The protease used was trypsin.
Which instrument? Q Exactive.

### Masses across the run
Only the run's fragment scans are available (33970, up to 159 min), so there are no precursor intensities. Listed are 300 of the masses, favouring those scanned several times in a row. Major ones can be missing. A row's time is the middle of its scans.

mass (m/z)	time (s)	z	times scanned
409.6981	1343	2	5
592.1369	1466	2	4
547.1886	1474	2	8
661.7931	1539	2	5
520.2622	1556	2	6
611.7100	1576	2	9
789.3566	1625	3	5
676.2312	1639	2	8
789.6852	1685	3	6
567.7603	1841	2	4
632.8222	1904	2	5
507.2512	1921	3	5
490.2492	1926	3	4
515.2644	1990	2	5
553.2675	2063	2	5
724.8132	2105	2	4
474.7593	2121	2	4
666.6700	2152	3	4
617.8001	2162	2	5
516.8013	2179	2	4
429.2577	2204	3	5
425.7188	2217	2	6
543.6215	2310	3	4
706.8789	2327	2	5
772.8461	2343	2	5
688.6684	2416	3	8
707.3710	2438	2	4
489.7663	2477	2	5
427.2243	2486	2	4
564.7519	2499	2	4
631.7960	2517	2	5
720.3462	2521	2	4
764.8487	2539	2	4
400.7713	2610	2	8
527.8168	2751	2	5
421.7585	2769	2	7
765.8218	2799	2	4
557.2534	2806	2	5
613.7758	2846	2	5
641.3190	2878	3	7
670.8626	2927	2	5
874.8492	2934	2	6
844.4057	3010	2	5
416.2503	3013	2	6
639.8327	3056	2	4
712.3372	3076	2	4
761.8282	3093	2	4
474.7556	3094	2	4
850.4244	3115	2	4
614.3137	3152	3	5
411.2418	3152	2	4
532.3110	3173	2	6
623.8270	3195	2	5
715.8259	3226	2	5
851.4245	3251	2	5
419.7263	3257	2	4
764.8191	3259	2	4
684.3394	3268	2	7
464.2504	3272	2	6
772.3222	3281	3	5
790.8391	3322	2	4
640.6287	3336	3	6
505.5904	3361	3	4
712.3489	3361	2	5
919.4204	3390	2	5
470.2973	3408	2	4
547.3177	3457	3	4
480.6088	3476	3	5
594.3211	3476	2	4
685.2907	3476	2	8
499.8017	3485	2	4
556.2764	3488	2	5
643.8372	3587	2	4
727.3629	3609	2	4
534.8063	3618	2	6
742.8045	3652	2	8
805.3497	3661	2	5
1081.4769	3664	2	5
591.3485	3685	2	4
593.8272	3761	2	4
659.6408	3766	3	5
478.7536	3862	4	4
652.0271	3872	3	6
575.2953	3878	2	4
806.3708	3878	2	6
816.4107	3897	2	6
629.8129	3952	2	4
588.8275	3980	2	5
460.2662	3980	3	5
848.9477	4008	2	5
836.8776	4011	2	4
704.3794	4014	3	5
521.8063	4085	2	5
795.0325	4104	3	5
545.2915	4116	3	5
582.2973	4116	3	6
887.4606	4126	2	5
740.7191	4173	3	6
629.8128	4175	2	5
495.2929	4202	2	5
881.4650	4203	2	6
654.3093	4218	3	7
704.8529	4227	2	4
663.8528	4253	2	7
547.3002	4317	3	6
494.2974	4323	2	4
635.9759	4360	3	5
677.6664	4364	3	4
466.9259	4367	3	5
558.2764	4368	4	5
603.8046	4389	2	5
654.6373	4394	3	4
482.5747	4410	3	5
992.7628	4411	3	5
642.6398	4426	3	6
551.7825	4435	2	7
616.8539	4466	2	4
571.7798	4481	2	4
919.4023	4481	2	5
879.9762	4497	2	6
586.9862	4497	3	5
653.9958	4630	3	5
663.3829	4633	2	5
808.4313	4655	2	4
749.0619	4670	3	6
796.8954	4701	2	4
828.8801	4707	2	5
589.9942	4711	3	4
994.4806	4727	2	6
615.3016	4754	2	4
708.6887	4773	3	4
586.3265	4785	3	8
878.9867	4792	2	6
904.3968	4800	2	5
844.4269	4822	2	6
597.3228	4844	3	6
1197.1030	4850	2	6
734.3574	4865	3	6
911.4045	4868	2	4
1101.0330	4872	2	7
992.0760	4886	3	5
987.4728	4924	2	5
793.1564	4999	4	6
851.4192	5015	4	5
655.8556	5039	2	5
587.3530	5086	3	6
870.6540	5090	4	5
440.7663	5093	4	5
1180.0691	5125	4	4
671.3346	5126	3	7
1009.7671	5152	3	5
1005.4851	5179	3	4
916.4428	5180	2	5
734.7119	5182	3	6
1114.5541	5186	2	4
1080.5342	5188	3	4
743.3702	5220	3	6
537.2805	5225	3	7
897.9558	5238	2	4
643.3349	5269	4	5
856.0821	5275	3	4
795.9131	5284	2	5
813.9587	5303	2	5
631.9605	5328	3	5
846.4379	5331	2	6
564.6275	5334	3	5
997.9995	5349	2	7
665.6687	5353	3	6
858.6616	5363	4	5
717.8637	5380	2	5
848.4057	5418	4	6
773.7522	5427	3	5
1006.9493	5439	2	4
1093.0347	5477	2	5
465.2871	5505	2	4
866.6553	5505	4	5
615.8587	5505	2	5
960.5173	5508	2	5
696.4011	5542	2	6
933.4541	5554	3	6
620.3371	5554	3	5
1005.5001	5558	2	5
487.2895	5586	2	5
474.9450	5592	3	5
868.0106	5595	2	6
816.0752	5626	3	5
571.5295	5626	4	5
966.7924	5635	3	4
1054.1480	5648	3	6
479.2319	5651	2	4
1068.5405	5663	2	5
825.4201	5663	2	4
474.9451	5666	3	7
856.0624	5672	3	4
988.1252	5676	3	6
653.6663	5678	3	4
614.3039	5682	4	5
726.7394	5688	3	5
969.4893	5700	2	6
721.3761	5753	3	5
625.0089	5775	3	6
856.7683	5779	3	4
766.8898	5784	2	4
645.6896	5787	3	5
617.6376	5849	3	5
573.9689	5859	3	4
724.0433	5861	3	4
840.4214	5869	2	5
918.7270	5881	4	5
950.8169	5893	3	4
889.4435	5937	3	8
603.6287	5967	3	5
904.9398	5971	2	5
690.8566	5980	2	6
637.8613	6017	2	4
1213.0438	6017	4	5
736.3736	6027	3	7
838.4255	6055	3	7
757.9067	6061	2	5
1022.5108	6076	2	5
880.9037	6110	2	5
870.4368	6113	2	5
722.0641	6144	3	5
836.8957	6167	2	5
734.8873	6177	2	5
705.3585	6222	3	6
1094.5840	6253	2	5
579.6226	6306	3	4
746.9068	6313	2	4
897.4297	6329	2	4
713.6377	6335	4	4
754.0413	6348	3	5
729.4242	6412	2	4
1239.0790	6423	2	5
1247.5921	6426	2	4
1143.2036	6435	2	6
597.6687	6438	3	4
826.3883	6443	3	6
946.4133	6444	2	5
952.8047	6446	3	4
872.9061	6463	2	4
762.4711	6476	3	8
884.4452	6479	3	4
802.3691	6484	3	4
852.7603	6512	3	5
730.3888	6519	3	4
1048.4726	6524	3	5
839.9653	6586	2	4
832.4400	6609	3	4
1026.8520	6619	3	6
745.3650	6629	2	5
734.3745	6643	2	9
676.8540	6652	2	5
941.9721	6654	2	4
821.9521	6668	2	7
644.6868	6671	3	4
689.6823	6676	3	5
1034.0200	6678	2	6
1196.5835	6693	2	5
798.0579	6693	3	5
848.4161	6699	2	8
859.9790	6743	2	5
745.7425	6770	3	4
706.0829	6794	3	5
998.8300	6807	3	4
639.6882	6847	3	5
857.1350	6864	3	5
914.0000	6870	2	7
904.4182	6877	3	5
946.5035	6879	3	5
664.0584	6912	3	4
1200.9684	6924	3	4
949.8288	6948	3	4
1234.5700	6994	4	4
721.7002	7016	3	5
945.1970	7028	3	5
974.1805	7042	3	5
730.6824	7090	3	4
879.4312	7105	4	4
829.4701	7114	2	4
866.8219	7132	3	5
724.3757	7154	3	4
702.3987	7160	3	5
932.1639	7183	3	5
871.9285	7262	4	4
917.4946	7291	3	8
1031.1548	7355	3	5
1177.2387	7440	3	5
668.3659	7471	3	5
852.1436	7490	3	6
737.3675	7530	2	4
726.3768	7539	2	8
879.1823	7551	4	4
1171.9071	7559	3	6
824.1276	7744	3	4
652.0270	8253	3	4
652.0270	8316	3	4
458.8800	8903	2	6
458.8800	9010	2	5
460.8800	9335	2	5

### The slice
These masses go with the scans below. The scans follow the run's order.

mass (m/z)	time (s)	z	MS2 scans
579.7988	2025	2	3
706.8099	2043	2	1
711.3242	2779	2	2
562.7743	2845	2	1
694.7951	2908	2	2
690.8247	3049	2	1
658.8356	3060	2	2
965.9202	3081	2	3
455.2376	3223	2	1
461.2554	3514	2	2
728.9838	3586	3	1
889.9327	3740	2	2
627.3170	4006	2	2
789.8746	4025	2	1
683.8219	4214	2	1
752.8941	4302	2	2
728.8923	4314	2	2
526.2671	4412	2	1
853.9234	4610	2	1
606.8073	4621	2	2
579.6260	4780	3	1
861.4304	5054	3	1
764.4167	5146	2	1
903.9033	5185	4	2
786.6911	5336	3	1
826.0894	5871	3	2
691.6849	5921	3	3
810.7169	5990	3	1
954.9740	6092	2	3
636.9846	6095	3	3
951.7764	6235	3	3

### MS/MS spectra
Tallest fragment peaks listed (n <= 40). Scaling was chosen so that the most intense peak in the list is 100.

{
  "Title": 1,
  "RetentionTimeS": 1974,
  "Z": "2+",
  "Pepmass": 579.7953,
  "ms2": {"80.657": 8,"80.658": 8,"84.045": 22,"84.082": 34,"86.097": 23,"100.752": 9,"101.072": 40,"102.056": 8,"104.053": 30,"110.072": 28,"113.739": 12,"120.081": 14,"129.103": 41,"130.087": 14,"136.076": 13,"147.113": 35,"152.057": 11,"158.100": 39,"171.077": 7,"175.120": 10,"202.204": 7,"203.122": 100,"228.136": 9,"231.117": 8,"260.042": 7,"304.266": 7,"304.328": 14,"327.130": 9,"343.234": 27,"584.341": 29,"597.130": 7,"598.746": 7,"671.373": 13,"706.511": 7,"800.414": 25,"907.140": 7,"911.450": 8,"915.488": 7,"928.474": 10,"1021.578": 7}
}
Sequence: MVQESPGSPVK - near certain
Peaks accounted for:
| m/z | ion |
|---|---|
| 84.045 | immonium E-18 |
| 84.082 | immonium K-17 |
| 101.072 | immonium Q |
| 102.056 | immonium E |
| 104.053 | immonium M |
| 129.103 | y1-18 |
| 130.087 | y1-17 |
| 147.113 | y1 |
| 203.122 | a2 |
| 228.136 | int(VQ) |
| 231.117 | b2 |
| 343.234 | y3 |
| 584.341 | y6 |
| 671.373 | y7 |
| 800.414 | y8 |
| 911.450 | y9-17 |
| 928.474 | y9 |

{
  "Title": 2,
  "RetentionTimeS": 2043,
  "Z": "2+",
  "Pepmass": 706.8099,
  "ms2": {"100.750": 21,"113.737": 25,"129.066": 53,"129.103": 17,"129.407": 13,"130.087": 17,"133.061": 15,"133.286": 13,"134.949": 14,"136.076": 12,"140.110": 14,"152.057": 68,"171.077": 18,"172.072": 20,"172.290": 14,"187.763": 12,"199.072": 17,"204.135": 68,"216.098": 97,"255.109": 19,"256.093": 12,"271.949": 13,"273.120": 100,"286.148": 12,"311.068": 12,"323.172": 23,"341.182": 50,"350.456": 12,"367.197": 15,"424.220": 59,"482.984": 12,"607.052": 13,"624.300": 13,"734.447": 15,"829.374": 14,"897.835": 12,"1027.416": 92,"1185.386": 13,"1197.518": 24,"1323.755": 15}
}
Sequence: TNGIDC(cam)QEAGYGK - near certain
Peaks accounted for:
| m/z | ion |
|---|---|
| 129.066 | int(AG) |
| 129.103 | y1-18 |
| 130.087 | y1-17 |
| 136.076 | immonium Y |
| 172.072 | int(NG) |
| 199.072 | b2-17 |
| 204.135 | y2 |
| 216.098 | b2 |
| 255.109 | b3-18 |
| 256.093 | b3-17 |
| 273.120 | b3 |
| 367.197 | y3 |
| 424.220 | y4 |
| 624.300 | y6 |
| 1027.416 | y9 |
| 1197.518 | y11 |

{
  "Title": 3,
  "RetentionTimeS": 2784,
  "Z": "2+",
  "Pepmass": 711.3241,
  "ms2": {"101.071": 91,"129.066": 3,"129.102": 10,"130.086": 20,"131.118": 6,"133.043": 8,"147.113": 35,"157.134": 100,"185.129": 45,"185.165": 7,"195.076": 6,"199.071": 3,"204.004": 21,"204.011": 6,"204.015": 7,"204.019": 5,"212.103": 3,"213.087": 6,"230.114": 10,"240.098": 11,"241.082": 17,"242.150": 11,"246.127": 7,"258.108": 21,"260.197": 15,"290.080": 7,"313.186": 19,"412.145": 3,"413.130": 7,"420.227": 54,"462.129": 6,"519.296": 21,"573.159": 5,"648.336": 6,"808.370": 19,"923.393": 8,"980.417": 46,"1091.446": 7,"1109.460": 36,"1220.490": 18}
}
Sequence: ALQEGDC(cam)EVC(cam)IK - near certain
Peaks accounted for:
| m/z | ion |
|---|---|
| 101.071 | immonium Q |
| 129.102 | y1-18 |
| 130.086 | y1-17 |
| 133.043 | immonium C(cam) |
| 147.113 | y1 |
| 157.134 | a2 |
| 185.129 | b2 |
| 230.114 | int(QE-28) |
| 240.098 | int(QE-18) |
| 242.150 | int(LQ) |
| 258.108 | int(QE) |
| 260.197 | y2 |
| 290.080 | int(C(cam)E) |
| 313.186 | b3 |
| 420.227 | y3 |
| 462.129 | int(EGDC(cam)) |
| 519.296 | y4 |
| 648.336 | y5 |
| 808.370 | y6 |
| 923.393 | y7 |
| 980.417 | y8 |
| 1091.446 | y9-18 |
| 1109.460 | y9 |
| 1220.490 | y10-17 |

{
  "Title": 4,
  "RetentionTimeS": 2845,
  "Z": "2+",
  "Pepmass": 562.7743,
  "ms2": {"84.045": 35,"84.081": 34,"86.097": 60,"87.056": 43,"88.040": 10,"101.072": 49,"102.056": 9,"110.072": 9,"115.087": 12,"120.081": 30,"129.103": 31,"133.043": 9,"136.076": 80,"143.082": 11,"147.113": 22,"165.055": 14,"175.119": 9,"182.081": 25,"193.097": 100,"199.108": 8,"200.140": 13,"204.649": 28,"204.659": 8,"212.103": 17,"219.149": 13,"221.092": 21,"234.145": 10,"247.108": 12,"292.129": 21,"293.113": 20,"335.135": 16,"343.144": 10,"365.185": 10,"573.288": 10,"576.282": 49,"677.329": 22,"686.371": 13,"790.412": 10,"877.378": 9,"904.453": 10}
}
Sequence: GYNLTPNMSK - near certain
Peaks accounted for:
| m/z | ion |
|---|---|
| 84.081 | immonium K-17 |
| 86.097 | immonium L/I |
| 87.056 | immonium N |
| 129.103 | y1-18 |
| 136.076 | immonium Y |
| 147.113 | y1 |
| 193.097 | a2 |
| 199.108 | int(TP) |
| 212.103 | int(PN) |
| 221.092 | b2 |
| 234.145 | y2 |
| 335.135 | b3 |
| 343.144 | int(PNM) |
| 365.185 | y3 |
| 576.282 | y5 |
| 677.329 | y6 |
| 790.412 | y7 |
| 904.453 | y8 |

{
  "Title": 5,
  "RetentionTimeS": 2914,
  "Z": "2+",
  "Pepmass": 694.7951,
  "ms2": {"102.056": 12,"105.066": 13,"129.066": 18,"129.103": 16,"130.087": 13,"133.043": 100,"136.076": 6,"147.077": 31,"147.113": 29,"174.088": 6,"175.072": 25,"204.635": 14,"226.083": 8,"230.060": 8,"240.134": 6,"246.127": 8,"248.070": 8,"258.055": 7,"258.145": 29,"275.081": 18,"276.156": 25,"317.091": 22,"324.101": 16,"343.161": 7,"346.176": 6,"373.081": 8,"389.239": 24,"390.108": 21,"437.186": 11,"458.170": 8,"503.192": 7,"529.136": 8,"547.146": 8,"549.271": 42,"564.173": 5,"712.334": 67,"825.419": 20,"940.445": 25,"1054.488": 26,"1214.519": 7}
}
Sequence: SSC(cam)NDIYC(cam)IEK - near certain
Peaks accounted for:
| m/z | ion |
|---|---|
| 102.056 | immonium E |
| 129.103 | y1-18 |
| 130.087 | y1-17 |
| 133.043 | immonium C(cam) |
| 136.076 | immonium Y |
| 147.077 | a2 |
| 147.113 | y1 |
| 175.072 | b2 |
| 230.060 | int(SC(cam)-18) |
| 248.070 | int(SC(cam)) |
| 258.145 | y2-18 |
| 275.081 | int(C(cam)N) |
| 276.156 | y2 |
| 317.091 | b3-18 |
| 324.101 | int(YC(cam)) |
| 343.161 | int(NDI) |
| 389.239 | y3 |
| 390.108 | int(C(cam)ND) |
| 437.186 | int(IYC(cam)) |
| 503.192 | int(C(cam)NDI) |
| 547.146 | b5-17 |
| 549.271 | y4 |
| 564.173 | b5 |
| 712.334 | y5 |
| 825.419 | y6 |
| 940.445 | y7 |
| 1054.488 | y8 |
| 1214.519 | y9 |

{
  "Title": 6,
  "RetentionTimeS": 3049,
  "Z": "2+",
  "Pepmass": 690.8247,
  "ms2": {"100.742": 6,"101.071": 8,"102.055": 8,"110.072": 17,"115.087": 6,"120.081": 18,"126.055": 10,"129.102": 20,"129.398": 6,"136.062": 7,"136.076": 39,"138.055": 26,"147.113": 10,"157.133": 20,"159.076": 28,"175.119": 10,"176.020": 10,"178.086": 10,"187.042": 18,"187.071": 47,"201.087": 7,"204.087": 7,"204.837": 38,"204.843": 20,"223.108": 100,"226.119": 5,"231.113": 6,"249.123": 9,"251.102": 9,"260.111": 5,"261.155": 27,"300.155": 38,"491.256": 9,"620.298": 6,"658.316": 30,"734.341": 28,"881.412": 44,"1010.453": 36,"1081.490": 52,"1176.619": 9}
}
Sequence: DAIAEFNEQSTR - near certain
Peaks accounted for:
| m/z | ion |
|---|---|
| 101.071 | immonium Q |
| 102.055 | immonium E |
| 120.081 | immonium F |
| 159.076 | a2 |
| 175.119 | y1 |
| 187.071 | b2 |
| 300.155 | b3 |
| 491.256 | y4 |
| 620.298 | y5 |
| 734.341 | y6 |
| 881.412 | y7 |
| 1010.453 | y8 |
| 1081.490 | y9 |

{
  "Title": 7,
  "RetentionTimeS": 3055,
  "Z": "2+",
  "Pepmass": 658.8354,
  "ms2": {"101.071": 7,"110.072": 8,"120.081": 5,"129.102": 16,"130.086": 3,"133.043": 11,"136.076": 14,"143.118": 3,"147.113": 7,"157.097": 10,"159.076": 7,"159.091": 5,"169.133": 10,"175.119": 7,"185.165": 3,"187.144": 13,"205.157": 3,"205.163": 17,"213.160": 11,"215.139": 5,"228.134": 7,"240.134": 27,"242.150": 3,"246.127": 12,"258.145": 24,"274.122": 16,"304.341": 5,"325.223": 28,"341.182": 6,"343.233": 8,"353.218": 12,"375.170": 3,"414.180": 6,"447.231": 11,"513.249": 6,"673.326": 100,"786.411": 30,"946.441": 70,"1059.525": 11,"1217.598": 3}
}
Sequence: VGTIC(cam)LPEQGSR - near certain
Peaks accounted for:
| m/z | ion |
|---|---|
| 101.071 | immonium Q |
| 129.102 | a2 |
| 133.043 | immonium C(cam) |
| 157.097 | b2 |
| 159.076 | int(GT) |
| 175.119 | y1 |
| 187.144 | int(TI-28) |
| 215.139 | int(TI) |
| 240.134 | b3-18 |
| 246.127 | int(IC(cam)-28) |
| 258.145 | b3 |
| 274.122 | int(IC(cam)) |
| 353.218 | b4-18 |
| 375.170 | int(TIC(cam)) |
| 447.231 | y4 |
| 513.249 | b5-18 |
| 673.326 | y6 |
| 786.411 | y7 |
| 946.441 | y8 |
| 1059.525 | y9 |
| 1217.598 | y11 |

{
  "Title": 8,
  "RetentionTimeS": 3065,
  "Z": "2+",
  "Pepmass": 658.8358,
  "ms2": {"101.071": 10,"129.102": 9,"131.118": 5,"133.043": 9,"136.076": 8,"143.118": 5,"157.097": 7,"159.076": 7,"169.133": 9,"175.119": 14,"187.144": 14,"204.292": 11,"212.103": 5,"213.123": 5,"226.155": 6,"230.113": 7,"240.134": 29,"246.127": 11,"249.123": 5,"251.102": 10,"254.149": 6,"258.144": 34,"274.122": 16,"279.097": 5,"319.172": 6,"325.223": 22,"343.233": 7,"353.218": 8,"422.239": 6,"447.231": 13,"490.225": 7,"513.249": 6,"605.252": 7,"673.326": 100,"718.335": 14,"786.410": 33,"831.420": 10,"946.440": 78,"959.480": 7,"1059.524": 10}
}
Same precursor as scan 7 and at about the same time. Shared peaks include scan 7's b2, b3, y1, y4, y6, y7, y8 and y9.
Sequence: VGTIC(cam)LPEQGSR - near certain
Peaks accounted for:
| m/z | ion |
|---|---|
| 101.071 | immonium Q |
| 129.102 | a2 |
| 133.043 | immonium C(cam) |
| 157.097 | b2 |
| 159.076 | int(GT) |
| 175.119 | y1 |
| 240.134 | b3-18 |
| 246.127 | int(IC(cam)-28) |
| 258.144 | b3 |
| 274.122 | int(IC(cam)) |
| 319.172 | y3 |
| 353.218 | b4-18 |
| 447.231 | y4 |
| 513.249 | b5-18 |
| 673.326 | y6 |
| 786.410 | y7 |
| 946.440 | y8 |
| 1059.524 | y9 |

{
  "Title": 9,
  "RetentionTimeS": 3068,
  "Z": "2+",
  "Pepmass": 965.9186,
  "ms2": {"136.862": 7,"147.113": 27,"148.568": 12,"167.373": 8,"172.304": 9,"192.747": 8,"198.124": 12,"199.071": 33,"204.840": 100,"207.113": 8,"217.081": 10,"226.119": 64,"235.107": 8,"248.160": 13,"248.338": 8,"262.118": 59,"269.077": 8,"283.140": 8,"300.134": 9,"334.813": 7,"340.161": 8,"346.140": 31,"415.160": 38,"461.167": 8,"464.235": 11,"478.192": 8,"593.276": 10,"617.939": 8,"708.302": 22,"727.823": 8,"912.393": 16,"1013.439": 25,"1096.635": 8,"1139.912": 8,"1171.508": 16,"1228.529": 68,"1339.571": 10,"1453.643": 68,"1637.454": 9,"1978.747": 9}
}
Sequence: ESFNPQGGTTGFDESETK - near certain
Peaks accounted for:
| m/z | ion |
|---|---|
| 147.113 | y1 |
| 198.124 | int(PQ-28) |
| 199.071 | b2-18 |
| 207.113 | int(SF-28) |
| 217.081 | b2 |
| 226.119 | int(PQ) |
| 235.107 | int(SF) |
| 248.160 | y2 |
| 262.118 | int(FN) |
| 283.140 | int(PQG) |
| 340.161 | int(NPQ) |
| 346.140 | b3-18 |
| 461.167 | b4-17 |
| 464.235 | y4 |
| 478.192 | b4 |
| 593.276 | y5 |
| 708.302 | y6 |
| 912.393 | y8 |
| 1013.439 | y9 |
| 1171.508 | y11 |
| 1228.529 | y12 |
| 1339.571 | y13-17 |
| 1453.643 | y14 |

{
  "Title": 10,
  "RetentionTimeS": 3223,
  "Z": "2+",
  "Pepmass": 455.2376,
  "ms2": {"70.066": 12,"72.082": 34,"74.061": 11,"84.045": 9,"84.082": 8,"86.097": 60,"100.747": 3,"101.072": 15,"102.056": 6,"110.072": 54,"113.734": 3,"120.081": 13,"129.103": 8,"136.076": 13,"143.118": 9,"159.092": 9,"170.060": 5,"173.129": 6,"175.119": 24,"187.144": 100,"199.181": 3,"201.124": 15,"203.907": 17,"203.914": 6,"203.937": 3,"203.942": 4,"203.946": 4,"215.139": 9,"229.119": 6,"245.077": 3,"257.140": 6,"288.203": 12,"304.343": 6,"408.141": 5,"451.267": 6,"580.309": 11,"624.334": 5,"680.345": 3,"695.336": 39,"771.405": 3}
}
Sequence: TLDEYLR - near certain
Peaks accounted for:
| m/z | ion |
|---|---|
| 74.061 | a1 |
| 84.045 | immonium E-18 |
| 86.097 | immonium L/I |
| 102.056 | immonium E |
| 136.076 | immonium Y |
| 175.119 | y1 |
| 187.144 | a2 |
| 201.124 | int(LD-28) |
| 215.139 | b2 |
| 229.119 | int(LD) |
| 245.077 | int(DE) |
| 288.203 | y2 |
| 408.141 | int(DEY) |
| 451.267 | y3 |
| 580.309 | y4 |
| 695.336 | y5 |

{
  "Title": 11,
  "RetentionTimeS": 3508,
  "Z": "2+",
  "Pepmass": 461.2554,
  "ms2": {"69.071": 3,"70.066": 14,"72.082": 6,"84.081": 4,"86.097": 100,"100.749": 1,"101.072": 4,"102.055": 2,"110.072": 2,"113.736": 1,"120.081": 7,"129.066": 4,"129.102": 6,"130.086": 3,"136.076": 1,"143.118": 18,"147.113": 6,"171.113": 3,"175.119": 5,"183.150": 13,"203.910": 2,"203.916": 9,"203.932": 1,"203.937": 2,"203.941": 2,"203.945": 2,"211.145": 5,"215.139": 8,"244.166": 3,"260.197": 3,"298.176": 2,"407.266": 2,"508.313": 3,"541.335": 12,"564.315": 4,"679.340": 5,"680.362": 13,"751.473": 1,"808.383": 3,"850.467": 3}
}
Sequence: AGLGDTFIK - near certain
Peaks accounted for:
| m/z | ion |
|---|---|
| 84.081 | immonium K-17 |
| 86.097 | immonium L/I |
| 101.072 | a2 |
| 120.081 | immonium F |
| 129.066 | b2 |
| 129.102 | y1-18 |
| 130.086 | y1-17 |
| 143.118 | int(GL-28) |
| 147.113 | y1 |
| 171.113 | int(GL) |
| 260.197 | y2 |
| 407.266 | y3 |
| 508.313 | y4 |
| 680.362 | y6 |
| 850.467 | y8 |

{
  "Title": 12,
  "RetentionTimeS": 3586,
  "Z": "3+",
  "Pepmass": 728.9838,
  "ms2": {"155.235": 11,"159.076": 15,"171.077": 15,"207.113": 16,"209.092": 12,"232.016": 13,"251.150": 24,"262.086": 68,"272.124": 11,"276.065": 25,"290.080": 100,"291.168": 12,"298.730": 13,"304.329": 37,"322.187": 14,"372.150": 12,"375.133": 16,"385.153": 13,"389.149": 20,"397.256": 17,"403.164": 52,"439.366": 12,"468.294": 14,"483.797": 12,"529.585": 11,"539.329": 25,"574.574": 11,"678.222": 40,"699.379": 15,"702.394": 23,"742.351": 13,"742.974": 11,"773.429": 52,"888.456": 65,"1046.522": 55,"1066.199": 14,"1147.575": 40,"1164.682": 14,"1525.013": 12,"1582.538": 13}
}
Sequence: C(cam)ELC(cam)DVTC(cam)TGTDAYAAHLK - near certain
Peaks accounted for:
| m/z | ion |
|---|---|
| 159.076 | int(TG) |
| 251.150 | int(HL) |
| 262.086 | a2 |
| 276.065 | int(C(cam)D) |
| 290.080 | b2 |
| 322.187 | int(AHL) |
| 375.133 | int(C(cam)DV) |
| 385.153 | b3-18 |
| 389.149 | int(LC(cam)D) |
| 397.256 | y3 |
| 403.164 | b3 |
| 468.294 | y4 |
| 539.329 | y5 |
| 678.222 | b5 |
| 702.394 | y6 |
| 773.429 | y7 |
| 888.456 | y8 |
| 1046.522 | y10 |
| 1147.575 | y11 |

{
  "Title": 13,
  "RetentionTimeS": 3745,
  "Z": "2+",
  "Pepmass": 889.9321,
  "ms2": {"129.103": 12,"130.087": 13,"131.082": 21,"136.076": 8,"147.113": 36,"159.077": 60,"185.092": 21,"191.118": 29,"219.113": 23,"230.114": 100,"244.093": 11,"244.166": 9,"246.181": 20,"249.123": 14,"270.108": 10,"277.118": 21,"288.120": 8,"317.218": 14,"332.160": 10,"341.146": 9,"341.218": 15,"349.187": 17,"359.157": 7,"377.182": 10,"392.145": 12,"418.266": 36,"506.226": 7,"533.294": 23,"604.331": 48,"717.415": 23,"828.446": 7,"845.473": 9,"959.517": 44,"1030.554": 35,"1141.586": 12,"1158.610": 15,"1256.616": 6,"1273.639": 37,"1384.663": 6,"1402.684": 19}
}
Sequence: SAAFEDQANQIADTAVK - near certain
Peaks accounted for:
| m/z | ion |
|---|---|
| 129.103 | y1-18 |
| 130.087 | y1-17 |
| 131.082 | a2 |
| 147.113 | y1 |
| 159.077 | b2 |
| 191.118 | int(AF-28) |
| 219.113 | int(AF) |
| 230.114 | b3 |
| 244.093 | int(DQ) |
| 246.181 | y2 |
| 249.123 | int(FE-28) |
| 270.108 | int(ADT-18) |
| 277.118 | int(FE) |
| 288.120 | int(ADT) |
| 317.218 | y3 |
| 349.187 | a4 |
| 359.157 | int(ADTA) |
| 377.182 | b4 |
| 392.145 | int(FED) |
| 418.266 | y4 |
| 506.226 | b5 |
| 533.294 | y5 |
| 604.331 | y6 |
| 717.415 | y7 |
| 828.446 | y8-17 |
| 845.473 | y8 |
| 959.517 | y9 |
| 1030.554 | y10 |
| 1141.586 | y11-17 |
| 1158.610 | y11 |
| 1256.616 | y12-17 |
| 1273.639 | y12 |
| 1384.663 | y13-18 |
| 1402.684 | y13 |

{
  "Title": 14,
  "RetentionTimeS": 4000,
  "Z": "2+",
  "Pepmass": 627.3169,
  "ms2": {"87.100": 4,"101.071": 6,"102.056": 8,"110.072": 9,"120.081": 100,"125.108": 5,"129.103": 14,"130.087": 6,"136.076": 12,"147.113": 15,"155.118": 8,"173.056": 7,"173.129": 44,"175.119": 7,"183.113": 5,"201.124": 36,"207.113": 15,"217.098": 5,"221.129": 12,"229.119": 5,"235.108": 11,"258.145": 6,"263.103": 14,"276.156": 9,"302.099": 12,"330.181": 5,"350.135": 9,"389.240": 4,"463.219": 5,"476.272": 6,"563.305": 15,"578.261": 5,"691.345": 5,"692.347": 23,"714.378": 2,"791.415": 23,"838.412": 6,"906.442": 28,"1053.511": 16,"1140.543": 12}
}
Sequence: LSFDVESSIEK - likely
Peaks accounted for:
| m/z | ion |
|---|---|
| 102.056 | immonium E |
| 120.081 | immonium F |
| 129.103 | y1-18 |
| 130.087 | y1-17 |
| 147.113 | y1 |
| 173.129 | a2 |
| 183.113 | b2-18 |
| 201.124 | b2 |
| 207.113 | int(SF-28) |
| 217.098 | int(SF-18) |
| 229.119 | int(VE) |
| 235.108 | int(SF) |
| 258.145 | y2-18 |
| 263.103 | int(FD) |
| 276.156 | y2 |
| 330.181 | b3-18 |
| 350.135 | int(SFD) |
| 389.240 | y3 |
| 463.219 | b4 |
| 476.272 | y4 |
| 563.305 | y5 |
| 692.347 | y6 |
| 791.415 | y7 |
| 906.442 | y8 |
| 1053.511 | y9 |
| 1140.543 | y10 |

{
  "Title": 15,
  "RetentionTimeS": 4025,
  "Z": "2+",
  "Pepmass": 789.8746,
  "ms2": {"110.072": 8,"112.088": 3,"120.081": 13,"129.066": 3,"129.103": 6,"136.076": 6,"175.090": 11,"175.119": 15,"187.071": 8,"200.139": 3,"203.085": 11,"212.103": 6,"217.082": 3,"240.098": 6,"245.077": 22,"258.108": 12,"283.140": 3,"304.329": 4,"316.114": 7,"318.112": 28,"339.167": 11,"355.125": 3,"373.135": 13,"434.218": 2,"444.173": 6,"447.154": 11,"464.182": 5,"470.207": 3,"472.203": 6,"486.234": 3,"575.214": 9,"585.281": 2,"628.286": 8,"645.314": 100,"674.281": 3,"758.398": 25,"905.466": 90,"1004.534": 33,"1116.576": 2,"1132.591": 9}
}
Sequence: MADEQVFIPNAGMR - near certain
Peaks accounted for:
| m/z | ion |
|---|---|
| 112.088 | immonium R-17 |
| 120.081 | immonium F |
| 129.066 | int(AG) |
| 175.090 | a2 |
| 175.119 | y1 |
| 187.071 | int(AD) |
| 203.085 | b2 |
| 212.103 | int(PN) |
| 217.082 | int(DE-28) |
| 240.098 | int(EQ-18) |
| 245.077 | int(DE) |
| 258.108 | int(EQ) |
| 283.140 | int(PNA) |
| 316.114 | int(ADE) |
| 318.112 | b3 |
| 355.125 | int(DEQ-18) |
| 373.135 | int(DEQ) |
| 434.218 | y4 |
| 444.173 | int(ADEQ) |
| 447.154 | b4 |
| 472.203 | int(DEQV) |
| 575.214 | b5 |
| 628.286 | y6-17 |
| 645.314 | y6 |
| 674.281 | b6 |
| 758.398 | y7 |
| 905.466 | y8 |
| 1004.534 | y9 |
| 1132.591 | y10 |

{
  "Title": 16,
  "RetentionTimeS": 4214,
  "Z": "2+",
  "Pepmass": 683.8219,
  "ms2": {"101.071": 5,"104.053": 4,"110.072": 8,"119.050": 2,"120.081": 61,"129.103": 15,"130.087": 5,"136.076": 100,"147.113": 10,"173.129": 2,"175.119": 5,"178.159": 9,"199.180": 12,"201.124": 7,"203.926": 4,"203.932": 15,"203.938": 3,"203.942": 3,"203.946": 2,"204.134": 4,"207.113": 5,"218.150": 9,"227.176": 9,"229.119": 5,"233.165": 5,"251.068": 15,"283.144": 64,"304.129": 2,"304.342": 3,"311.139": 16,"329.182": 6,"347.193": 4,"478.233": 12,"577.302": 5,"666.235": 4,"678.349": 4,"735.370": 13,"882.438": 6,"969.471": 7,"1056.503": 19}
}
Sequence: YFSSFGTVMEAK - near certain
Peaks accounted for:
| m/z | ion |
|---|---|
| 104.053 | immonium M |
| 120.081 | immonium F |
| 129.103 | y1-18 |
| 130.087 | y1-17 |
| 136.076 | immonium Y |
| 147.113 | y1 |
| 201.124 | y2-17 |
| 218.150 | y2 |
| 283.144 | a2 |
| 311.139 | b2 |
| 329.182 | y3-18 |
| 347.193 | y3 |
| 478.233 | y4 |
| 577.302 | y5 |
| 678.349 | y6 |
| 735.370 | y7 |
| 882.438 | y8 |
| 969.471 | y9 |
| 1056.503 | y10 |

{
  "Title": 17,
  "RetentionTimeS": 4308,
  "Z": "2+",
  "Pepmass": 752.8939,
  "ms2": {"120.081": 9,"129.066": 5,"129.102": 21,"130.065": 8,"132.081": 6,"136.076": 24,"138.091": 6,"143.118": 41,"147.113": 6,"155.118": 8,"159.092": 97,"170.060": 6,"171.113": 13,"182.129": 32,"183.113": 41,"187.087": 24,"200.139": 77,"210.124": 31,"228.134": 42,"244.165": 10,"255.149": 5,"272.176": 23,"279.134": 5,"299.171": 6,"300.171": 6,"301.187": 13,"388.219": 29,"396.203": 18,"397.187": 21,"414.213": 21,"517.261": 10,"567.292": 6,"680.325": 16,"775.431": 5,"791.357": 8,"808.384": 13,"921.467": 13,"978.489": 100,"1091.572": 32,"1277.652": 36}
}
Sequence: QVWIGLQYESGPK - near certain
Peaks accounted for:
| m/z | ion |
|---|---|
| 129.102 | y1-18 |
| 136.076 | immonium Y |
| 143.118 | int(IG-28) |
| 147.113 | y1 |
| 159.092 | immonium W |
| 171.113 | int(IG) |
| 200.139 | a2 |
| 210.124 | b2-18 |
| 228.134 | b2 |
| 244.165 | y2 |
| 272.176 | int(WI-28) |
| 299.171 | int(GLQ) |
| 300.171 | int(WI) |
| 301.187 | y3 |
| 388.219 | y4 |
| 396.203 | b3-18 |
| 397.187 | b3-17 |
| 414.213 | b3 |
| 517.261 | y5 |
| 567.292 | b5-17 |
| 680.325 | y6 |
| 791.357 | y7-17 |
| 808.384 | y7 |
| 921.467 | y8 |
| 978.489 | y9 |
| 1091.572 | y10 |
| 1277.652 | y11 |

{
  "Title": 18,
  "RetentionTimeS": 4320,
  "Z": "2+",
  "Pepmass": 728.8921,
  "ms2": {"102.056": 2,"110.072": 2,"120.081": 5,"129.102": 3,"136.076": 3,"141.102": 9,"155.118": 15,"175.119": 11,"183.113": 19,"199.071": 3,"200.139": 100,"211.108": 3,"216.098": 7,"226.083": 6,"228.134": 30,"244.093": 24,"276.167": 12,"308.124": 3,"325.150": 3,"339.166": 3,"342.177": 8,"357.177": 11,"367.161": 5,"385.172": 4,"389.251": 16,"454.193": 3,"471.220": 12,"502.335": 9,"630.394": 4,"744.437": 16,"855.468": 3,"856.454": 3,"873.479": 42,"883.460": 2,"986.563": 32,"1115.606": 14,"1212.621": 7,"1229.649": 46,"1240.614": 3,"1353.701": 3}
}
Sequence: NINEIENQILTR - near certain
Peaks accounted for:
| m/z | ion |
|---|---|
| 102.056 | immonium E |
| 175.119 | y1 |
| 200.139 | a2 |
| 211.108 | b2-17 |
| 216.098 | int(NE-28) |
| 226.083 | int(NE-18) |
| 228.134 | b2 |
| 244.093 | int(NE) |
| 276.167 | y2 |
| 325.150 | b3-17 |
| 339.166 | int(INE-18) |
| 342.177 | b3 |
| 357.177 | int(INE) |
| 389.251 | y3 |
| 454.193 | b4-17 |
| 471.220 | b4 |
| 502.335 | y4 |
| 630.394 | y5 |
| 744.437 | y6 |
| 855.468 | y7-18 |
| 856.454 | y7-17 |
| 873.479 | y7 |
| 986.563 | y8 |
| 1115.606 | y9 |
| 1212.621 | y10-17 |
| 1229.649 | y10 |

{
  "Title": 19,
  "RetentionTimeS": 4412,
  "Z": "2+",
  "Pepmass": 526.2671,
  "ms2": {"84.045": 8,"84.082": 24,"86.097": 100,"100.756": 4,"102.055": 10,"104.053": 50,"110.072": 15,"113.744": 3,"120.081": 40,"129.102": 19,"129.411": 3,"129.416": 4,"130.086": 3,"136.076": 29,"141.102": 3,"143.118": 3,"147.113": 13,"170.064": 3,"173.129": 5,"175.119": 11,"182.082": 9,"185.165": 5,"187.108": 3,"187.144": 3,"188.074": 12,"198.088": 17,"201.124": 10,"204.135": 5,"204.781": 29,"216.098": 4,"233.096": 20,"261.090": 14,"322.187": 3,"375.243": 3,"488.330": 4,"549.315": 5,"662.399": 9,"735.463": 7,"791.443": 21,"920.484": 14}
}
Sequence: MEELNLFR - near certain
Peaks accounted for:
| m/z | ion |
|---|---|
| 84.045 | immonium E-18 |
| 86.097 | immonium L/I |
| 102.055 | immonium E |
| 104.053 | immonium M |
| 120.081 | immonium F |
| 175.119 | y1 |
| 233.096 | a2 |
| 261.090 | b2 |
| 322.187 | y2 |
| 549.315 | y4 |
| 662.399 | y5 |
| 791.443 | y6 |
| 920.484 | y7 |

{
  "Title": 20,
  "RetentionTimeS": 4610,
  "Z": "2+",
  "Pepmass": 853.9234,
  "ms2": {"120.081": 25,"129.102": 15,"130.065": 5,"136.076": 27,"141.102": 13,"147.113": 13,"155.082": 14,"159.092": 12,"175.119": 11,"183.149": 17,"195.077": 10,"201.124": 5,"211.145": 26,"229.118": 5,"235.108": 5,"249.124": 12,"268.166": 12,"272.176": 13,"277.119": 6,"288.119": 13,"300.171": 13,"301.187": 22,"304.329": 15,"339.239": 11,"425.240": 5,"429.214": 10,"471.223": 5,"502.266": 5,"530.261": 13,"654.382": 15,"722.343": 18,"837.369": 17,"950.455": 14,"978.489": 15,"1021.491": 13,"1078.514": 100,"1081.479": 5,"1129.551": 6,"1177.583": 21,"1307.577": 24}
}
Sequence: DFGPLVGAIDQGTSSSR - very likely
Peaks accounted for:
| m/z | ion |
|---|---|
| 120.081 | immonium F |
| 175.119 | y1 |
| 235.108 | a2 |
| 268.166 | int(GPL) |
| 502.266 | a5 |
| 530.261 | b5 |
| 722.343 | y7 |
| 837.369 | y8 |
| 950.455 | y9 |
| 1021.491 | y10 |
| 1078.514 | y11 |
| 1177.583 | y12 |

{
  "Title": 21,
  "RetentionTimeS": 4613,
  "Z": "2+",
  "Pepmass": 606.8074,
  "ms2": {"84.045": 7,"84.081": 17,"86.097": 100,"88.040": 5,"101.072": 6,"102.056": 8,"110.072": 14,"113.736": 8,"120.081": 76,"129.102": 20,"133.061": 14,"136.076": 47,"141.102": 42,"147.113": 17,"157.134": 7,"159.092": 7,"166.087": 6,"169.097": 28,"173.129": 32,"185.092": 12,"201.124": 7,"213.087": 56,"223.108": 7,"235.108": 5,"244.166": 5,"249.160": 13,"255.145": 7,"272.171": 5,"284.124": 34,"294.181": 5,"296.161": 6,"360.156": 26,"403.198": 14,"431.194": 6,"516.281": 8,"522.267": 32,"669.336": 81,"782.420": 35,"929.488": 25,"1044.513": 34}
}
Sequence: APDFIFYSPR - near certain
Peaks accounted for:
| m/z | ion |
|---|---|
| 86.097 | immonium L/I |
| 88.040 | immonium D |
| 120.081 | immonium F |
| 136.076 | immonium Y |
| 141.102 | a2 |
| 169.097 | b2 |
| 185.092 | int(SP) |
| 213.087 | int(PD) |
| 255.145 | y2-17 |
| 272.171 | y2 |
| 284.124 | b3 |
| 360.156 | int(PDF) |
| 403.198 | a4 |
| 431.194 | b4 |
| 522.267 | y4 |
| 669.336 | y5 |
| 782.420 | y6 |
| 929.488 | y7 |
| 1044.513 | y8 |

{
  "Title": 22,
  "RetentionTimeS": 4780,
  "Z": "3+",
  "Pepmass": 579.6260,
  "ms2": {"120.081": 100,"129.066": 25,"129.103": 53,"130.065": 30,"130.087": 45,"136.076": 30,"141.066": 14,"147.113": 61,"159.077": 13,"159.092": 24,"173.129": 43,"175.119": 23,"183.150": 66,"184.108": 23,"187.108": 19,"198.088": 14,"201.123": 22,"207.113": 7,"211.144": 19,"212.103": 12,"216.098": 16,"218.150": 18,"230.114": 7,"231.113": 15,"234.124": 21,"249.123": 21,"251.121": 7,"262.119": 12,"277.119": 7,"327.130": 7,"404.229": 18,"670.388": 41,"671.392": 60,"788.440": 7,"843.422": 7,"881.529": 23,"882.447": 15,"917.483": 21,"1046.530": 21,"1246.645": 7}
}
Sequence: AGTNFSLEEIRDWAK - near certain
Peaks accounted for:
| m/z | ion |
|---|---|
| 120.081 | immonium F |
| 129.066 | b2 |
| 129.103 | y1-18 |
| 130.087 | y1-17 |
| 141.066 | int(GT-18) |
| 147.113 | y1 |
| 159.077 | int(GT) |
| 159.092 | immonium W |
| 198.088 | int(TN-18) |
| 201.123 | y2-17 |
| 212.103 | b3-18 |
| 216.098 | int(TN) |
| 218.150 | y2 |
| 230.114 | b3 |
| 234.124 | int(NF-28) |
| 262.119 | int(NF) |
| 327.130 | b4-17 |
| 404.229 | y3 |
| 788.440 | y6 |
| 917.483 | y7 |
| 1046.530 | y8 |
| 1246.645 | y10 |

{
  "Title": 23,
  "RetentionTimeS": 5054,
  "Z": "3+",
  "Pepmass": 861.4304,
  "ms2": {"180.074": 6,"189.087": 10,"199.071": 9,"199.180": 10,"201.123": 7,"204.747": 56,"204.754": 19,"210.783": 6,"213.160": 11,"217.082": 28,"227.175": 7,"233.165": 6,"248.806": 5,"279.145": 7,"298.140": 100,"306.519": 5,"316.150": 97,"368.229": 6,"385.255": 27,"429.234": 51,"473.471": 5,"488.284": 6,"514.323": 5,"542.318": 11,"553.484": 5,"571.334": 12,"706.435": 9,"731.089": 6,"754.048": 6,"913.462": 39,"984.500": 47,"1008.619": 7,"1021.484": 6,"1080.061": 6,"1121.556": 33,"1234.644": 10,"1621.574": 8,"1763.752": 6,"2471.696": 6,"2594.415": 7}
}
Sequence: DTVLIFSTDNGGQIHAGGNNWPLR - very likely
Peaks accounted for:
| m/z | ion |
|---|---|
| 189.087 | a2 |
| 199.071 | b2-18 |
| 199.180 | int(LI-28) |
| 201.123 | int(TV) |
| 213.160 | int(VL) |
| 217.082 | b2 |
| 227.175 | int(LI) |
| 298.140 | b3-18 |
| 316.150 | b3 |
| 368.229 | y3-17 |
| 385.255 | y3 |
| 429.234 | b4 |
| 514.323 | a5 |
| 542.318 | b5 |
| 571.334 | y4 |
| 913.462 | y8 |
| 984.500 | y9 |
| 1121.556 | y10 |
| 1234.644 | y11 |

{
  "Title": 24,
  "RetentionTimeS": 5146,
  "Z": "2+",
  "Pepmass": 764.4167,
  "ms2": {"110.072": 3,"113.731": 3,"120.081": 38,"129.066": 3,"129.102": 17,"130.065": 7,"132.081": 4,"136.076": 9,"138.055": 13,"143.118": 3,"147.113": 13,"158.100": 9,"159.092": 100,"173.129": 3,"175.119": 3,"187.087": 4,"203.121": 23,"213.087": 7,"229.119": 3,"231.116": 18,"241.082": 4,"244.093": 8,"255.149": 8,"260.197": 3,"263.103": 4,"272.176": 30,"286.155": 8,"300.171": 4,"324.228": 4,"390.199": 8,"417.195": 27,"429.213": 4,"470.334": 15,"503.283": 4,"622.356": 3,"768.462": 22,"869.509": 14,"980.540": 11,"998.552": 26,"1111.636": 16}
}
Sequence: MVWIETPSNPLLK - near certain
Peaks accounted for:
| m/z | ion |
|---|---|
| 129.102 | y1-18 |
| 147.113 | y1 |
| 159.092 | immonium W |
| 203.121 | a2 |
| 231.116 | b2 |
| 260.197 | y2 |
| 272.176 | int(WI-28) |
| 286.155 | int(VW) |
| 300.171 | int(WI) |
| 324.228 | int(PLL) |
| 417.195 | b3 |
| 429.213 | int(WIE) |
| 470.334 | y4 |
| 622.356 | int(PSNPLL) |
| 768.462 | y7 |
| 869.509 | y8 |
| 980.540 | y9-18 |
| 998.552 | y9 |
| 1111.636 | y10 |

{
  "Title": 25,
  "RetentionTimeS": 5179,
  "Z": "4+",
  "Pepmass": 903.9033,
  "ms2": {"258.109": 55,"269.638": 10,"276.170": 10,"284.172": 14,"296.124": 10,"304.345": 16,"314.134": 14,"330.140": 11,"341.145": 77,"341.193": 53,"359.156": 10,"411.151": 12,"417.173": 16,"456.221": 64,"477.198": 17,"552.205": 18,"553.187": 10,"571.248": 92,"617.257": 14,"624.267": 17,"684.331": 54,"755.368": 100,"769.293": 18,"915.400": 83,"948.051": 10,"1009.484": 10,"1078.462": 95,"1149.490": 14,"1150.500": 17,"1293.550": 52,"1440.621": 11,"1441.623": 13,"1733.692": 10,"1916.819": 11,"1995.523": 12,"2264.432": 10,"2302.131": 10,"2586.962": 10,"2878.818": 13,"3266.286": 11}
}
Sequence: STSTNNPDQFELSFKPSEYFGSAYC(cam)AIDDGHK - very likely
Peaks accounted for:
| m/z | ion |
|---|---|
| 258.109 | b3-18 |
| 276.170 | int(FK) |
| 284.172 | y2 |
| 296.124 | int(PSE-18) |
| 314.134 | int(PSE) |
| 330.140 | int(TNN) |
| 341.145 | int(PDQ) |
| 341.193 | y3 |
| 359.156 | b4-18 |
| 417.173 | int(STNN) |
| 456.221 | y4 |
| 477.198 | int(PSEY) |
| 571.248 | y5 |
| 617.257 | int(PDQFE) |
| 624.267 | int(PSEYF) |
| 684.331 | y6 |
| 755.368 | y7 |
| 915.400 | y8 |
| 1078.462 | y9 |
| 1149.490 | y10 |
| 1150.500 | y10 isotope |
| 1293.550 | y12 |
| 1440.621 | y13 |
| 1441.623 | y13 isotope |
| 1916.819 | y17 |

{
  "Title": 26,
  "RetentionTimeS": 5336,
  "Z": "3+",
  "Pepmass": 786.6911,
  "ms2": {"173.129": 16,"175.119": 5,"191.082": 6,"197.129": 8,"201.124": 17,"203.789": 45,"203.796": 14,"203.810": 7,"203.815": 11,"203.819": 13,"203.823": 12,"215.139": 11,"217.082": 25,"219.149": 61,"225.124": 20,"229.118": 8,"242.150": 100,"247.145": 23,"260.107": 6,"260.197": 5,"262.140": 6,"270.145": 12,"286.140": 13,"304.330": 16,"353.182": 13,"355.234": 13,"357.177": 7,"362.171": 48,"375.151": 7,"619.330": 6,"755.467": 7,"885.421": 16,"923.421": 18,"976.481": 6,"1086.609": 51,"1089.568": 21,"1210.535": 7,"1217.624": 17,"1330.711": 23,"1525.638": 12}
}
Sequence: VFDIGAMVDEATADGDRGEFDK - very likely
Peaks accounted for:
| m/z | ion |
|---|---|
| 219.149 | a2 |
| 247.145 | b2 |
| 260.107 | int(GAM) |
| 262.140 | y2 |
| 286.140 | int(DIG) |
| 357.177 | int(DIGA) |
| 362.171 | b3 |
| 923.421 | y8 |
| 1210.535 | y11 |
| 1525.638 | y14 |
Probably mixed in: LQIQLEDITEELK (2+), giving b2 242.150, y2 260.197, b3 355.234, y5 619.330, y8 976.481, y9 1089.568, y10 1217.624, y11 1330.711

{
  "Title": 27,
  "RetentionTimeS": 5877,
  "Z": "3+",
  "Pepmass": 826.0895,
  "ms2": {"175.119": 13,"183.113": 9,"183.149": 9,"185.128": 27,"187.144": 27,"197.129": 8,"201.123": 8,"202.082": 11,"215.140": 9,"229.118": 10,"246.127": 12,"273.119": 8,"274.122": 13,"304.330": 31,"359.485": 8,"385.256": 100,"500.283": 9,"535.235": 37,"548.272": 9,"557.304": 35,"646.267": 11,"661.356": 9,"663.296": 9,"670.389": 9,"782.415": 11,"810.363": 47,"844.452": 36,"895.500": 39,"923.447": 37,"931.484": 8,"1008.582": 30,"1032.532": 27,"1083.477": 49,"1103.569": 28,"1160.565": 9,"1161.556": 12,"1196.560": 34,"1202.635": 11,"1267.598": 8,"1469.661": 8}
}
Sequence: SPINRVDLINSALC(cam)IFQGSEDK - very likely
Peaks accounted for:
| m/z | ion |
|---|---|
| 273.119 | int(NSA) |
| 535.235 | y5 |
| 646.267 | y6-17 |
| 663.296 | y6 |
| 782.415 | b7 |
| 810.363 | y7 |
| 895.500 | b8 |
| 923.447 | y8 |
| 1008.582 | b9 |
| 1083.477 | y9 |
| 1196.560 | y10 |
| 1267.598 | y11 |

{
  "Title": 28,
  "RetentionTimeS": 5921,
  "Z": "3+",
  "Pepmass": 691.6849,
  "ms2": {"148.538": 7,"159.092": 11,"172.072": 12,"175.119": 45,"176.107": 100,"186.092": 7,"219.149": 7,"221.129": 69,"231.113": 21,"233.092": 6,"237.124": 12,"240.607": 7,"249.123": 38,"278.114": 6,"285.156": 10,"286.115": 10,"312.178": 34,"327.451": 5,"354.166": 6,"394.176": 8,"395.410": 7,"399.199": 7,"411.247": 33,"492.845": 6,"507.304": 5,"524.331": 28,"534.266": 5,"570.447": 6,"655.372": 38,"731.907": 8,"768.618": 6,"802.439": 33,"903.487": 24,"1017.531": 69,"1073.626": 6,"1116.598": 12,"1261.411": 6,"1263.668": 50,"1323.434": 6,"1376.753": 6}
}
Sequence: FTYNGNIFVNTFMLVHR - near certain
Peaks accounted for:
| m/z | ion |
|---|---|
| 172.072 | int(NG) |
| 175.119 | y1 |
| 221.129 | a2 |
| 231.113 | b2-18 |
| 249.123 | b2 |
| 278.114 | int(YN) |
| 285.156 | int(GNI) |
| 286.115 | int(NGN) |
| 312.178 | y2 |
| 394.176 | b3-18 |
| 399.199 | int(NGNI) |
| 411.247 | y3 |
| 507.304 | y4-17 |
| 524.331 | y4 |
| 655.372 | y5 |
| 802.439 | y6 |
| 903.487 | y7 |
| 1017.531 | y8 |
| 1116.598 | y9 |
| 1263.668 | y10 |
| 1376.753 | y11 |

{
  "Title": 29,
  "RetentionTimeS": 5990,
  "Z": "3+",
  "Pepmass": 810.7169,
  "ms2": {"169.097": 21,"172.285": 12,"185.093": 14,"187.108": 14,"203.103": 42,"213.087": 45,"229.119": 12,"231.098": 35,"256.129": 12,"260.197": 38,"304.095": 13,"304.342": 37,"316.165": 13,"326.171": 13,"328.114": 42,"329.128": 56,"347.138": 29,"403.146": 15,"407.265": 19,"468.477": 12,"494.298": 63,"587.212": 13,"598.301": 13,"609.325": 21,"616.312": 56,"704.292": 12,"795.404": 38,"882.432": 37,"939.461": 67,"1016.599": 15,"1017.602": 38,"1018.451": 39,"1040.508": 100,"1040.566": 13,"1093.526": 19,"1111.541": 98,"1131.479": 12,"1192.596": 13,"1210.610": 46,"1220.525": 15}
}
Sequence: VSC(cam)LGVTEDGMAVATGSWDSFLK - near certain
Peaks accounted for:
| m/z | ion |
|---|---|
| 169.097 | b2-18 |
| 187.108 | b2 |
| 203.103 | int(TE-28) |
| 213.087 | int(TE-18) |
| 231.098 | int(TE) |
| 260.197 | y2 |
| 304.095 | int(DGM) |
| 329.128 | b3-18 |
| 347.138 | b3 |
| 403.146 | int(TEDG) |
| 407.265 | y3 |
| 494.298 | y4 |
| 598.301 | b6-18 |
| 609.325 | y5 |
| 616.312 | b6 |
| 795.404 | y6 |
| 882.432 | y7 |
| 939.461 | y8 |
| 1018.451 | b10 |
| 1040.508 | y9 |
| 1093.526 | y10-18 |
| 1111.541 | y10 |
| 1131.479 | b11-18 |
| 1192.596 | y11-18 |
| 1210.610 | y11 |
| 1220.525 | b12 |

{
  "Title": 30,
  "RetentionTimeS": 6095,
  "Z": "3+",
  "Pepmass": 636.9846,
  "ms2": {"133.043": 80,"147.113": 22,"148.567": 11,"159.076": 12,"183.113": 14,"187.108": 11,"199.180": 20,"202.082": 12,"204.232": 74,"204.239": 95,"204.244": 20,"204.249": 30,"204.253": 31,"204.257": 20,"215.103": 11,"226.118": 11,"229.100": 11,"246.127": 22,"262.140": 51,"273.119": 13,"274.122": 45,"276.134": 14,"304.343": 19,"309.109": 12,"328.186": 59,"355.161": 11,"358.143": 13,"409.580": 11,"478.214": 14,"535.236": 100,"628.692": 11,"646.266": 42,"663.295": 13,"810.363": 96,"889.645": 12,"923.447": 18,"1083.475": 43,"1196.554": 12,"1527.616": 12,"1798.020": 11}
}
Relative to scan 27, this peptide measures about 567.31 Da lighter. Recurring here: scan 27's y5, y6, y7, y8, y9 and y10. Shifted by that mass: that scan's b7 to 215.103 (b2 here), b8 to 328.186 (b3 here).
Sequence: VDLINSALC(cam)IFQGSEDK - near certain
Peaks accounted for:
| m/z | ion |
|---|---|
| 133.043 | immonium C(cam) |
| 147.113 | y1 |
| 159.076 | int(SA) |
| 187.108 | a2 |
| 202.082 | int(NS) |
| 215.103 | b2 |
| 246.127 | int(LC(cam)-28) |
| 262.140 | y2 |
| 273.119 | int(NSA) |
| 274.122 | int(LC(cam)) |
| 276.134 | int(FQ) |
| 328.186 | b3 |
| 478.214 | y4 |
| 535.236 | y5 |
| 646.266 | y6-17 |
| 663.295 | y6 |
| 810.363 | y7 |
| 923.447 | y8 |
| 1083.475 | y9 |
| 1196.554 | y10 |

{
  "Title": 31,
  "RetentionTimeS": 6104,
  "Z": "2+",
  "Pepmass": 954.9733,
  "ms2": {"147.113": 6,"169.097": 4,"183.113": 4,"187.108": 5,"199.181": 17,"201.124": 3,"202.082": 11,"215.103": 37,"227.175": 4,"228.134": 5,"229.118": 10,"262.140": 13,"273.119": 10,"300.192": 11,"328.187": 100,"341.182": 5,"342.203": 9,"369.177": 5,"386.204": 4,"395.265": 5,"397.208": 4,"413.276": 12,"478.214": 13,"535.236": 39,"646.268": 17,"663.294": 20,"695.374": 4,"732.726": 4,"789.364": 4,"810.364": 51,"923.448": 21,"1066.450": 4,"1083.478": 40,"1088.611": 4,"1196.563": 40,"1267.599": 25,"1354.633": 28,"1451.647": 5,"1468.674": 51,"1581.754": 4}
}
Same neutral mass as scan 30, in a different charge state and at about the same time. The peaks in common include scan 30's y2, y4, y5, y6, y7, y8, y9 and y10.
Sequence: VDLINSALC(cam)IFQGSEDK - near certain
Peaks accounted for:
| m/z | ion |
|---|---|
| 147.113 | y1 |
| 187.108 | a2 |
| 199.181 | int(LI-28) |
| 201.124 | int(DL-28) |
| 202.082 | int(NS) |
| 215.103 | b2 |
| 227.175 | int(LI) |
| 228.134 | int(IN) |
| 229.118 | int(DL) |
| 262.140 | y2 |
| 273.119 | int(NSA) |
| 300.192 | a3 |
| 328.187 | b3 |
| 342.203 | int(DLI) |
| 386.204 | int(INSA) |
| 478.214 | y4 |
| 535.236 | y5 |
| 646.268 | y6-17 |
| 663.294 | y6 |
| 695.374 | b7-18 |
| 810.364 | y7 |
| 923.448 | y8 |
| 1066.450 | y9-17 |
| 1083.478 | y9 |
| 1196.563 | y10 |
| 1267.599 | y11 |
| 1354.633 | y12 |
| 1451.647 | y13-17 |
| 1468.674 | y13 |
| 1581.754 | y14 |

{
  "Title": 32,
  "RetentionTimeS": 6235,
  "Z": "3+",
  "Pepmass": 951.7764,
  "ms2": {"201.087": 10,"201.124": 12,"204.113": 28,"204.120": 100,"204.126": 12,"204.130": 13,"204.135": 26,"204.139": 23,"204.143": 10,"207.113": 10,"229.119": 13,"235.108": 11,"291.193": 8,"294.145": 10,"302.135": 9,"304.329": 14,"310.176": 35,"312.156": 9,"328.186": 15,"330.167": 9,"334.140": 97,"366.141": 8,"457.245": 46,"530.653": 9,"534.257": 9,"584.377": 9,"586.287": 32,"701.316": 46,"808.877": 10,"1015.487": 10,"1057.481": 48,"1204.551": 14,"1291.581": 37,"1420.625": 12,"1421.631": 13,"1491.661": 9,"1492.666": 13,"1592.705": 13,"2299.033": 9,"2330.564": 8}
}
Sequence: ADFLSGTNGAVEVTAESFDQIDEFYK - very likely
Peaks accounted for:
| m/z | ion |
|---|---|
| 201.087 | int(AE) |
| 201.124 | int(LS) |
| 207.113 | int(SF-28) |
| 229.119 | int(VE) |
| 235.108 | int(SF) |
| 302.135 | int(TAE) |
| 310.176 | y2 |
| 312.156 | int(EVT-18) |
| 328.186 | int(VEV) |
| 330.167 | int(EVT) |
| 334.140 | b3 |
| 457.245 | y3 |
| 534.257 | b5 |
| 586.287 | y4 |
| 701.316 | y5 |
| 1015.487 | b11-18 |
| 1057.481 | y8 |
| 1204.551 | y9 |
| 1291.581 | y10 |
| 1420.625 | y11 |
| 1421.631 | y11 isotope |
| 1491.661 | y12 |
| 1492.666 | y12 isotope |
| 1592.705 | y13 |

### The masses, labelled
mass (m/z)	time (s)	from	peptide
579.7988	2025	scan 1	MVQESPGSPVK
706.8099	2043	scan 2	TNGIDC(cam)QEAGYGK
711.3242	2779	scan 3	ALQEGDC(cam)EVC(cam)IK
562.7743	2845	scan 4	GYNLTPNMSK
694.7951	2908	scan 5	SSC(cam)NDIYC(cam)IEK
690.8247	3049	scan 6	DAIAEFNEQSTR
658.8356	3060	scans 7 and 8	VGTIC(cam)LPEQGSR
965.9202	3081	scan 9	ESFNPQGGTTGFDESETK
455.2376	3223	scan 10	TLDEYLR
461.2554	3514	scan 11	AGLGDTFIK
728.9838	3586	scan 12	C(cam)ELC(cam)DVTC(cam)TGTDAYAAHLK
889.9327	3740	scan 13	SAAFEDQANQIADTAVK
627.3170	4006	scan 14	LSFDVESSIEK (uncertain)
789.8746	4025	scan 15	MADEQVFIPNAGMR
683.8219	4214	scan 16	YFSSFGTVMEAK
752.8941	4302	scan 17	QVWIGLQYESGPK
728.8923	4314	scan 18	NINEIENQILTR
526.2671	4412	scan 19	MEELNLFR
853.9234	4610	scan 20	DFGPLVGAIDQGTSSSR
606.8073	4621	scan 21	APDFIFYSPR
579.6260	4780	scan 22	AGTNFSLEEIRDWAK
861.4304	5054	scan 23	DTVLIFSTDNGGQIHAGGNNWPLR
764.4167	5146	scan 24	MVWIETPSNPLLK
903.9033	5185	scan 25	STSTNNPDQFELSFKPSEYFGSAYC(cam)AIDDGHK
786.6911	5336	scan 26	VFDIGAMVDEATADGDRGEFDK
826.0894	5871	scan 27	SPINRVDLINSALC(cam)IFQGSEDK
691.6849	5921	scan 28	FTYNGNIFVNTFMLVHR
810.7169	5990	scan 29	VSC(cam)LGVTEDGMAVATGSWDSFLK
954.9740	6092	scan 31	VDLINSALC(cam)IFQGSEDK
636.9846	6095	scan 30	VDLINSALC(cam)IFQGSEDK
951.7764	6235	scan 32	ADFLSGTNGAVEVTAESFDQIDEFYK